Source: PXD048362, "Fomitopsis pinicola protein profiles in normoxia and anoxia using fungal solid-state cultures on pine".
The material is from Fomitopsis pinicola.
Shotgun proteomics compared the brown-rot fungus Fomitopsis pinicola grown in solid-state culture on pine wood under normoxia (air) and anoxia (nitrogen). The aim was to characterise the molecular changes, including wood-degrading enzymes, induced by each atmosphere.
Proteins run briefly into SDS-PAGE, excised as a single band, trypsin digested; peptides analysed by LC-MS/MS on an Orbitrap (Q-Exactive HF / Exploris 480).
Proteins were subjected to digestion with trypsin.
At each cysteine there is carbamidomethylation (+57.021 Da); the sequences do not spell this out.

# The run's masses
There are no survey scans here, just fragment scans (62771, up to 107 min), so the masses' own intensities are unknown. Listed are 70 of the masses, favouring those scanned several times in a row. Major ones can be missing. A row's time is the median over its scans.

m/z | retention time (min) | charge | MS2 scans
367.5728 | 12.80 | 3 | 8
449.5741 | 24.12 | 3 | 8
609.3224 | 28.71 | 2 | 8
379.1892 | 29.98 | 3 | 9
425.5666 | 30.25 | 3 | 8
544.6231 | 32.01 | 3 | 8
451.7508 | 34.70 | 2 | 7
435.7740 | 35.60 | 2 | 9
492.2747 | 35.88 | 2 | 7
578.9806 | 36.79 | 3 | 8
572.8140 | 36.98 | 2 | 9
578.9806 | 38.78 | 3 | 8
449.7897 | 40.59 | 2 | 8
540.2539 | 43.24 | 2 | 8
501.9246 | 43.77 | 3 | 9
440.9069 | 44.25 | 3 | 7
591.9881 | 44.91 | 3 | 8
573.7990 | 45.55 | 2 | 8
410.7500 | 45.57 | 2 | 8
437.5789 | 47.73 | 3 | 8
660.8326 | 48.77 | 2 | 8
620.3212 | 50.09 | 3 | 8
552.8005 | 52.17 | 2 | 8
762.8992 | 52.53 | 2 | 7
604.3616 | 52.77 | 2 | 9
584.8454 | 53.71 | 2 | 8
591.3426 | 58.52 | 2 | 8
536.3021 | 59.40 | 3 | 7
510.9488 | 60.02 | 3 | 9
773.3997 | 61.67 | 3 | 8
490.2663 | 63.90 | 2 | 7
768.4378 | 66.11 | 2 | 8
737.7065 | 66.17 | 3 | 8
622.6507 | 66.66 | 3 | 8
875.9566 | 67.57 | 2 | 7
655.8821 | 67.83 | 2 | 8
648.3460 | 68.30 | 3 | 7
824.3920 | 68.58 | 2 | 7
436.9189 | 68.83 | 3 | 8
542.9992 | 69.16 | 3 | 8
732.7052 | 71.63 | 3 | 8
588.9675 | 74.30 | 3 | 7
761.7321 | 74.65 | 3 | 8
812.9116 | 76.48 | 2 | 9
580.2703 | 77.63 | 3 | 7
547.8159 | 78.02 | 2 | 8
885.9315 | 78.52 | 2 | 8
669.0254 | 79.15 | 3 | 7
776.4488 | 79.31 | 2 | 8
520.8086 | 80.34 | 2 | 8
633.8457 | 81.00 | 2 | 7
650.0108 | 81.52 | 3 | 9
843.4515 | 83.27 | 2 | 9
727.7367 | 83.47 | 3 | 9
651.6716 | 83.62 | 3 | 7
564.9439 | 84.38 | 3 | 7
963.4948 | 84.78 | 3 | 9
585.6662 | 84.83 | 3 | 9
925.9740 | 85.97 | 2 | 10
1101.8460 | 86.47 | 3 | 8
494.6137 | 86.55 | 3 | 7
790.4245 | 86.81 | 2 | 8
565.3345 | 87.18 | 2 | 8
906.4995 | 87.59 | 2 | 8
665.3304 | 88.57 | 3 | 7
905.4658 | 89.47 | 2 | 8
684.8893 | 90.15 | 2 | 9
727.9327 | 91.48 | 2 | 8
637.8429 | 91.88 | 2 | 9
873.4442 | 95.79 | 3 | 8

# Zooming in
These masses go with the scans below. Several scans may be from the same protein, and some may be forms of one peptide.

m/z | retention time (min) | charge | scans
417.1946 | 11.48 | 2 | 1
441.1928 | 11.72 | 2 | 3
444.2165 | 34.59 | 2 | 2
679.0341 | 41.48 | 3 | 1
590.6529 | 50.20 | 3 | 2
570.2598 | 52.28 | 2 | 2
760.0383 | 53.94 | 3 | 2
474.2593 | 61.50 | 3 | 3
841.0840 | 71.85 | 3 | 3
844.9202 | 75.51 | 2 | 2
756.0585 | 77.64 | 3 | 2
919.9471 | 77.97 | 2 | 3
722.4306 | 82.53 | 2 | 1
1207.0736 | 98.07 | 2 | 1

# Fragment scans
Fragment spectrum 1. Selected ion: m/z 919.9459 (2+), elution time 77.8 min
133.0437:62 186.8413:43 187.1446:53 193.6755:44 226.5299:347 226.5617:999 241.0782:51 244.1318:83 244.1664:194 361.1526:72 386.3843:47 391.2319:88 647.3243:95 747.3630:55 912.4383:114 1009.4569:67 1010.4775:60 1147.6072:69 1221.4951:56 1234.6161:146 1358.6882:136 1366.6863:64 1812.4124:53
Marked peaks:
* 647.3243 = y6
* 1147.6072 = y11
* 1234.6161 = y12
* 361.1526 = b3
* 133.0437 = imm(C(cam))
Best hit: SLCMLSNTTAIGAAWSR
Assignment confidence: 90%
Protein: Tubulin alpha chain (FOMPIDRAFT_1022222, S8FZN2, Fomitopsis schrenkii)

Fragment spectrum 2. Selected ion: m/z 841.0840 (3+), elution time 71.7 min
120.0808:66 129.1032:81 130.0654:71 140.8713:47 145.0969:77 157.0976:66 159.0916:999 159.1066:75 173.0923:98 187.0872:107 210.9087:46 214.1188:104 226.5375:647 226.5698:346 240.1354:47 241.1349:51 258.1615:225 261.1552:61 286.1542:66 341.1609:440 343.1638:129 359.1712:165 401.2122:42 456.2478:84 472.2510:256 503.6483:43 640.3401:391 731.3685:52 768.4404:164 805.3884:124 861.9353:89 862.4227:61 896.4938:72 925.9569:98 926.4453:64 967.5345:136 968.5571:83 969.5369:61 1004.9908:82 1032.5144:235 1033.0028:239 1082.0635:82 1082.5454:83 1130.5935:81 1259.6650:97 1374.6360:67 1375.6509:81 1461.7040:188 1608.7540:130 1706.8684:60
Marked peaks:
* 261.1552 = y3
* 472.2510 = y5
* 640.3401 = y7
* 768.4404 = y8
* 896.4938 = y9
* 967.5345 = y10
* 1130.5935 = y11
* 1461.7040 = y14
* 1608.7540 = y15
* 925.9569 = y17²⁺
* 1032.5144 = y20²⁺
* 173.0923 = b2
* 359.1712 = b3
* 129.1032 = y1-H2O
* 341.1609 = b3-H2O
* 145.0969 = a2
* 157.0976 = VG internal
* 214.1188 = VGG internal
* 258.1615 = WV-CO internal
* 286.1542 = WV internal
* 343.1638 = GGVE internal
* 120.0808 = imm(F)
* 159.0916 = imm(W)
Best hit: ATWVGGVELFSDEYAQKPAPNGGK
Assignment confidence: 99%
Protein: Dolichyl-diphosphooligosaccharide--protein glycosyltransferase subunit WBP1 (FOMPIDRAFT_68212, S8ETT8, Fomitopsis schrenkii)

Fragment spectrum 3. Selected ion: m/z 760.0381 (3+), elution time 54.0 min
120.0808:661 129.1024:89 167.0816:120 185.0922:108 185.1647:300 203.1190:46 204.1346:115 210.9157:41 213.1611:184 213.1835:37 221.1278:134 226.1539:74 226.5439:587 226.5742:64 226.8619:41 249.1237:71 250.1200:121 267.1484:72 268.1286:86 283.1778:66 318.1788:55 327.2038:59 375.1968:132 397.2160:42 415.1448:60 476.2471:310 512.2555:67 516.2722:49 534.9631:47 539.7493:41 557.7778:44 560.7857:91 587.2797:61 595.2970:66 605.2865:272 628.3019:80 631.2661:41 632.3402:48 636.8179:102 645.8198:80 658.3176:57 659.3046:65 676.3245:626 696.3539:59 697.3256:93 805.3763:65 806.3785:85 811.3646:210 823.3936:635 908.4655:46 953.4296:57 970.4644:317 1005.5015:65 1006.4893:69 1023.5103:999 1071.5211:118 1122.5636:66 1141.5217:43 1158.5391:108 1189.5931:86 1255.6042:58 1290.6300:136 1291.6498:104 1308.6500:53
Marked peaks:
* 204.1346 = y2
* 318.1788 = y3
* 375.1968 = y4
* 476.2471 = y5
* 605.2865 = y6
* 676.3245 = y7
* 823.3936 = y8
* 970.4644 = y9
* 1071.5211 = y10
* 1158.5391 = y11
* 1255.6042 = y12
* 628.3019 = y12²⁺
* 213.1611 = b2
* 327.2038 = b3
* 908.4655 = b9
* 1023.5103 = b10
* 512.2555 = b10²⁺
* 560.7857 = b11²⁺
* 1308.6500 = b13
* 129.1024 = y1-H2O
* 587.2797 = y6-H2O
* 658.3176 = y7-H2O
* 659.3046 = y7-NH3
* 805.3763 = y8-H2O
* 806.3785 = y8-NH3
* 953.4296 = y9-NH3
* 1141.5217 = y11-NH3
* 1005.5015 = b10-H2O
* 1006.4893 = b10-NH3
* 1189.5931 = b12-H2O
* 595.2970 = b12-H2O²⁺
* 1290.6300 = b13-H2O
* 645.8198 = b13-H2O²⁺
* 185.1647 = a2
* 167.0816 = PS-H2O internal
* 185.0922 = PS internal
* 221.1278 = TF-CO internal
* 226.1539 = PK internal
* 249.1237 = TF internal
* 283.1778 = GPK internal
* 415.1448 = PDSD internal
* 120.0808 = imm(F)
Best hit: LVNGPKPDSDPSTFFAETGNGK
Assignment confidence: 99%
Protein: Tubulin alpha chain (FOMPIDRAFT_1022222, S8FZN2, Fomitopsis schrenkii)

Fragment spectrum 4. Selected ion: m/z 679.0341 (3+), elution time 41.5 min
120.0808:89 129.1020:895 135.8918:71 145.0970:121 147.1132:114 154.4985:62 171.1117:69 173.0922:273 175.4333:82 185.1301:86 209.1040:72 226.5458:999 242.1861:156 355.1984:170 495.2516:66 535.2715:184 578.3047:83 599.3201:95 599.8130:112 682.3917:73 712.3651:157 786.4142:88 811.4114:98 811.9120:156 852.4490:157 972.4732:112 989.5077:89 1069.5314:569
Marked peaks:
* 786.4142 = y6
* 972.4732 = y8
* 1069.5314 = y9
* 535.2715 = y9²⁺
* 599.3201 = y10²⁺
* 712.3651 = y12²⁺
* 811.4114 = y14²⁺
* 173.0922 = b2
* 145.0970 = a2
* 355.1984 = PEK internal
* 120.0808 = imm(F)
* 811.9120 = y14²⁺ isotope
Best hit: TALKPTPEKPGEYSLTFR
Assignment confidence: 90%
Protein: Dolichyl-diphosphooligosaccharide--protein glycosyltransferase subunit WBP1 (FOMPIDRAFT_68212, S8ETT8, Fomitopsis schrenkii)

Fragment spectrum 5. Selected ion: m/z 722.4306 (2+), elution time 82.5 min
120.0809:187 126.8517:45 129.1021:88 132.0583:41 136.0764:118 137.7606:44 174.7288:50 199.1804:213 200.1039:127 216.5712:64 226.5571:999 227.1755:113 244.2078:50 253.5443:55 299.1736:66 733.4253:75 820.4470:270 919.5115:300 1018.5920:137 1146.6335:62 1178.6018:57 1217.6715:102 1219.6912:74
Marked peaks:
* 733.4253 = y7
* 820.4470 = y8
* 919.5115 = y9
* 1018.5920 = y10
* 1146.6335 = y11
* 1217.6715 = y12
* 227.1755 = b2
* 199.1804 = a2
Best hit: LIAQVVSSVTASLR
Assignment confidence: 90%
Protein: Tubulin alpha chain (FOMPIDRAFT_1022222, S8FZN2, Fomitopsis schrenkii)

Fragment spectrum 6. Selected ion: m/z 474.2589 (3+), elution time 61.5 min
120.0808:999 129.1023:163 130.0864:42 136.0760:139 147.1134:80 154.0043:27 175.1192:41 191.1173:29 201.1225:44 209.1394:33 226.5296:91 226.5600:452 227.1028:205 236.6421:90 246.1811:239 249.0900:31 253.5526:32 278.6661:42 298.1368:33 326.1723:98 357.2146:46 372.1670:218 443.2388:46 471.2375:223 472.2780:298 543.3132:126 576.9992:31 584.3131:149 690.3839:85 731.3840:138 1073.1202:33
Marked peaks:
* 147.1134 = y1
* 246.1811 = y2
* 472.2780 = y4
* 236.6421 = y4²⁺
* 543.3132 = y5
* 690.3839 = y6
* 372.1670 = b3
* 471.2375 = b4
* 584.3131 = b5
* 731.3840 = b6
* 129.1023 = y1-H2O
* 130.0864 = y1-NH3
* 357.2146 = y3-H2O
* 443.2388 = a4
* 227.1028 = PE internal
* 326.1723 = PEV internal
* 120.0808 = imm(F)
* 136.0760 = imm(Y)
Best hit: YAHVIFFAPEVK
Assignment confidence: 99%
Protein: Dolichyl-diphosphooligosaccharide--protein glycosyltransferase subunit WBP1 (FOMPIDRAFT_68212, S8ETT8, Fomitopsis schrenkii)

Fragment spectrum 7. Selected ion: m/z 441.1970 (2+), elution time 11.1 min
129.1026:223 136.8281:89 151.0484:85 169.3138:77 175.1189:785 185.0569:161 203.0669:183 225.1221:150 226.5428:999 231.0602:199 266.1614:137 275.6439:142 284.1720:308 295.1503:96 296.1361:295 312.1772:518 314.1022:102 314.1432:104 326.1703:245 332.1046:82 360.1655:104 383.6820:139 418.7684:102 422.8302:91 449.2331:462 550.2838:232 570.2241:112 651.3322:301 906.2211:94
Marked peaks:
* 175.1189 = y1
* 312.1772 = y2
* 449.2331 = y3
* 550.2838 = y4
* 275.6439 = y4²⁺
* 651.3322 = y5
* 326.1703 = y5²⁺
* 383.6820 = y6²⁺
* 231.0602 = b2
* 332.1046 = b3
* 295.1503 = y2-NH3
* 314.1022 = b3-H2O
* 203.0669 = a2
Best hit: DDTTHHR
Assignment confidence: 99%
Protein: Dolichyl-diphosphooligosaccharide--protein glycosyltransferase subunit WBP1 (FOMPIDRAFT_68212, S8ETT8, Fomitopsis schrenkii)

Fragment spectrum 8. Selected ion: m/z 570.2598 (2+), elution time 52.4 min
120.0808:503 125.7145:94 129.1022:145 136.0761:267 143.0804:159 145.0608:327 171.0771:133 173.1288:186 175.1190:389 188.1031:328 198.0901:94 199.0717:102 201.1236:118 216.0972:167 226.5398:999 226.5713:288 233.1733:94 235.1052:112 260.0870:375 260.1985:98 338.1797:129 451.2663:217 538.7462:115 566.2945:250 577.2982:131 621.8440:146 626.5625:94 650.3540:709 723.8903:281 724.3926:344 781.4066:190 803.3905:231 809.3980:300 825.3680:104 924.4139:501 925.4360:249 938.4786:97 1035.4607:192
Marked peaks:
* 175.1190 = y1
* 338.1797 = y2
* 451.2663 = y3
* 566.2945 = y4
* 809.3980 = y6
* 924.4139 = y7
* 216.0972 = b2
* 198.0901 = b2-H2O
* 199.0717 = b2-NH3
* 188.1031 = a2
* 136.0761 = imm(Y)
Best hit: NTDGWDIYR
Assignment confidence: 99%
Protein: galacturonan 1,4-alpha-galacturonidase (DAEQUDRAFT_743971, A0A165SET9, Daedalea quercina)

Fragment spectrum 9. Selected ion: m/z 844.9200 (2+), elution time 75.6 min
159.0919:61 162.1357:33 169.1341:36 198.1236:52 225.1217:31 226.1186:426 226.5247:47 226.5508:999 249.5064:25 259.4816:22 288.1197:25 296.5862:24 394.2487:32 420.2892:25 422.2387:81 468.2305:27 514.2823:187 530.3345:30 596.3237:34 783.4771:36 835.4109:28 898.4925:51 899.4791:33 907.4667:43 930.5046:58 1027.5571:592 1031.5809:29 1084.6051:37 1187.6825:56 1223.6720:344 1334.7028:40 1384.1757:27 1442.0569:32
Marked peaks:
* 422.2387 = y4
* 1027.5571 = y9
* 514.2823 = y9²⁺
* 288.1197 = b3
Best hit: ADTYGPGKSYNLFAGK
Assignment confidence: 80%
Protein: Cytochrome b5 (DAEQUDRAFT_744063, A0A165S8J0, Daedalea quercina), if the peptide is right

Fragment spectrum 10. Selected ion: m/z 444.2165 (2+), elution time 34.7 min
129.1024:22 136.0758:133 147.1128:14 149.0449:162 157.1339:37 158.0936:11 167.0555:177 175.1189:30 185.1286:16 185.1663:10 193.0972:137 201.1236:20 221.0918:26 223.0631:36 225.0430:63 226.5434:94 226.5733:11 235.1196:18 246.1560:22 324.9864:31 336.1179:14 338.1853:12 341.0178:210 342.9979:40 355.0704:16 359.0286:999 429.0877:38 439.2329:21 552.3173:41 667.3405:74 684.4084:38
Marked peaks:
* 175.1189 = y1
* 338.1853 = y2
* 439.2329 = y3
* 552.3173 = y4
* 667.3405 = y5
* 221.0918 = b2
* 336.1179 = b3
* 158.0936 = y1-NH3
* 193.0972 = a2
* 136.0758 = imm(Y)
Best hit: GYDLTYR
Assignment confidence: 99%
Protein: Dolichyl-diphosphooligosaccharide--protein glycosyltransferase subunit WBP1 (FOMPIDRAFT_68212, S8ETT8, Fomitopsis schrenkii)

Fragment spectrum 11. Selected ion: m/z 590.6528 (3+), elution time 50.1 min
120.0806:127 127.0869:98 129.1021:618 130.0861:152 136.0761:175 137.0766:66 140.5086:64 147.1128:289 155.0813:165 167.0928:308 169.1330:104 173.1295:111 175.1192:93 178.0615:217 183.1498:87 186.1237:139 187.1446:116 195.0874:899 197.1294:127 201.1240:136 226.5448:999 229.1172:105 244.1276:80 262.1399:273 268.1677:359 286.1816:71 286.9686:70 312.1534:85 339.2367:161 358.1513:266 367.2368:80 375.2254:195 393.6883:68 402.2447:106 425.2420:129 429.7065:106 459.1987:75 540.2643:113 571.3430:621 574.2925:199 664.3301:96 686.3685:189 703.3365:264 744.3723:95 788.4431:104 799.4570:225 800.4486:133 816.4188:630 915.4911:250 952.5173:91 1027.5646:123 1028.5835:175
Marked peaks:
* 147.1128 = y1
* 262.1399 = y2
* 375.2254 = y3
* 571.3430 = y5
* 286.1816 = y5²⁺
* 686.3685 = y6
* 799.4570 = y7
* 1027.5646 = y9
* 788.4431 = y14²⁺
* 195.0874 = b2
* 358.1513 = b3
* 459.1987 = b4
* 429.7065 = b8²⁺
* 129.1021 = y1-H2O
* 130.0861 = y1-NH3
* 244.1276 = y2-H2O
* 540.2643 = b5-H2O
* 167.0928 = a2
* 169.1330 = PV-CO internal
* 173.1295 = TV-CO internal
* 186.1237 = GK internal
* 197.1294 = PV internal
* 201.1240 = TV internal
* 229.1172 = DL internal
* 312.1534 = DPV internal
* 425.2420 = IDPV internal
* 136.0761 = imm(Y)
Best hit: GHYTVGKDLIDPVLDK
Assignment confidence: 99%
Protein: Tubulin alpha chain (FOMPIDRAFT_1022222, S8FZN2, Fomitopsis schrenkii)

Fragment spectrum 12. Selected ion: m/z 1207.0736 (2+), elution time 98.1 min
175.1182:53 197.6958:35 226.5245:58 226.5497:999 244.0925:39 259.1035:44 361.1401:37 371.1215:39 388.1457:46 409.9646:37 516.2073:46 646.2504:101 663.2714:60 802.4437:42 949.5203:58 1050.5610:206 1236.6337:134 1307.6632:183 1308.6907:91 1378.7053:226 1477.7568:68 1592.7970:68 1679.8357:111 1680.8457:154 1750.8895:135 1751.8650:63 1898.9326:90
Marked peaks:
* 175.1182 = y1
* 802.4437 = y7
* 949.5203 = y8
* 1050.5610 = y9
* 1236.6337 = y10
* 1307.6632 = y11
* 1378.7053 = y12
* 1477.7568 = y13
* 1592.7970 = y14
* 1679.8357 = y15
* 1750.8895 = y16
* 259.1035 = b3
* 388.1457 = b4
* 516.2073 = b5
* 663.2714 = b6
* 371.1215 = b4-NH3
* 646.2504 = b6-NH3
* 244.0925 = NE internal
* 1680.8457 = y15 isotope
Best hit: SGNEQFASDVAAWTFQETGVLR
Assignment confidence: 99%
Protein: Dolichyl-diphosphooligosaccharide--protein glycosyltransferase subunit WBP1 (FOMPIDRAFT_68212, S8ETT8, Fomitopsis schrenkii)

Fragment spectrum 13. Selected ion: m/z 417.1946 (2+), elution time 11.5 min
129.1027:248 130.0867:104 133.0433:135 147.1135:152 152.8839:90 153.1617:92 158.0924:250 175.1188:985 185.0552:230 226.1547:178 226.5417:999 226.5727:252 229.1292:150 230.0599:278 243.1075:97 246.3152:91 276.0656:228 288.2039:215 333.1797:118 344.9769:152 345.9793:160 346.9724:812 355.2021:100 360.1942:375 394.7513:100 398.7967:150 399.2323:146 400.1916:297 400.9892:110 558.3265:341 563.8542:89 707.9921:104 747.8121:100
Marked peaks:
* 147.1135 = y1
* 333.1797 = y3
* 558.3265 = y5
* 276.0656 = b2
* 129.1027 = y1-H2O
* 130.0867 = y1-NH3
* 133.0433 = a1
Best hit: CDPKEGK
Assignment confidence: 80%
Protein: Tubulin alpha chain (FOMPIDRAFT_1022222, S8FZN2, Fomitopsis schrenkii), if the peptide is right

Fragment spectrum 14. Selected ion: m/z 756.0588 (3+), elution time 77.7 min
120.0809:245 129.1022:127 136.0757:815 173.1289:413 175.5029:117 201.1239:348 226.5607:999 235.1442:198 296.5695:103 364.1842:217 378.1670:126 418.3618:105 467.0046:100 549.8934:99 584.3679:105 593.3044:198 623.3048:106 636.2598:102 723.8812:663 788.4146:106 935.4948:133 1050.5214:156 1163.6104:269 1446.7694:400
Marked peaks:
* 593.3044 = y5
* 935.4948 = y8
* 1050.5214 = y9
* 1163.6104 = y10
* 1446.7694 = y13
* 723.8812 = y13²⁺
* 788.4146 = y14²⁺
* 201.1239 = b2
* 364.1842 = b3
* 173.1289 = a2
* 378.1670 = YVD internal
* 136.0757 = imm(Y)
Best hit: SLYVDLEPSVIDDVKTGPYR
Assignment confidence: 90%
Protein: Tubulin alpha chain (FOMPIDRAFT_1022222, S8FZN2, Fomitopsis schrenkii)

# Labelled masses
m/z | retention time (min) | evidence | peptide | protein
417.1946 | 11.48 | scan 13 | CDPKEGK (uncertain) | Tubulin alpha chain (S8FZN2), if the peptide is right
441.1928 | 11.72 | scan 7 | DDTTHHR | Dolichyl-diphosphooligosaccharide--protein glycosyltransferase subunit WBP1 (S8ETT8)
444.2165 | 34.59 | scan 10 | GYDLTYR | Dolichyl-diphosphooligosaccharide--protein glycosyltransferase subunit WBP1 (S8ETT8)
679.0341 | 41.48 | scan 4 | TALKPTPEKPGEYSLTFR | Dolichyl-diphosphooligosaccharide--protein glycosyltransferase subunit WBP1 (S8ETT8)
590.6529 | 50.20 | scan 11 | GHYTVGKDLIDPVLDK | Tubulin alpha chain (S8FZN2)
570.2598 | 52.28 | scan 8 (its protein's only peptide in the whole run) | NTDGWDIYR | galacturonan 1,4-alpha-galacturonidase (A0A165SET9) (rests on one peptide)
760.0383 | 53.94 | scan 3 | LVNGPKPDSDPSTFFAETGNGK | Tubulin alpha chain (S8FZN2)
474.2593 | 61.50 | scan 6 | YAHVIFFAPEVK | Dolichyl-diphosphooligosaccharide--protein glycosyltransferase subunit WBP1 (S8ETT8)
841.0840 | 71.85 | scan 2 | ATWVGGVELFSDEYAQKPAPNGGK | Dolichyl-diphosphooligosaccharide--protein glycosyltransferase subunit WBP1 (S8ETT8)
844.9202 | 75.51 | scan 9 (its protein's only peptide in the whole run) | ADTYGPGKSYNLFAGK (uncertain) | Cytochrome b5 (A0A165S8J0), if the peptide is right (rests on one peptide)
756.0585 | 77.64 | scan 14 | SLYVDLEPSVIDDVKTGPYR | Tubulin alpha chain (S8FZN2)
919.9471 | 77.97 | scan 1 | SLCMLSNTTAIGAAWSR | Tubulin alpha chain (S8FZN2)
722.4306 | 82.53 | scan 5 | LIAQVVSSVTASLR | Tubulin alpha chain (S8FZN2)
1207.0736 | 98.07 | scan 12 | SGNEQFASDVAAWTFQETGVLR | Dolichyl-diphosphooligosaccharide--protein glycosyltransferase subunit WBP1 (S8ETT8)

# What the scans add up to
- Scans 1, 3, 5, 11 and 14: 5 peptides of Tubulin alpha chain (FOMPIDRAFT_1022222, S8FZN2, Fomitopsis schrenkii). These scans cover residues 36-57, 62-81, 103-118, 227-240 and 371-387 of its 446 residues. Scan 13 may belong here too.
- Scans 2, 4, 6, 7, 10 and 12: 6 peptides of Dolichyl-diphosphooligosaccharide--protein glycosyltransferase subunit WBP1 (FOMPIDRAFT_68212, S8ETT8, Fomitopsis schrenkii). These scans cover residues 51-57, 74-85, 235-280, 282-288 and 342-359 of its 440 residues.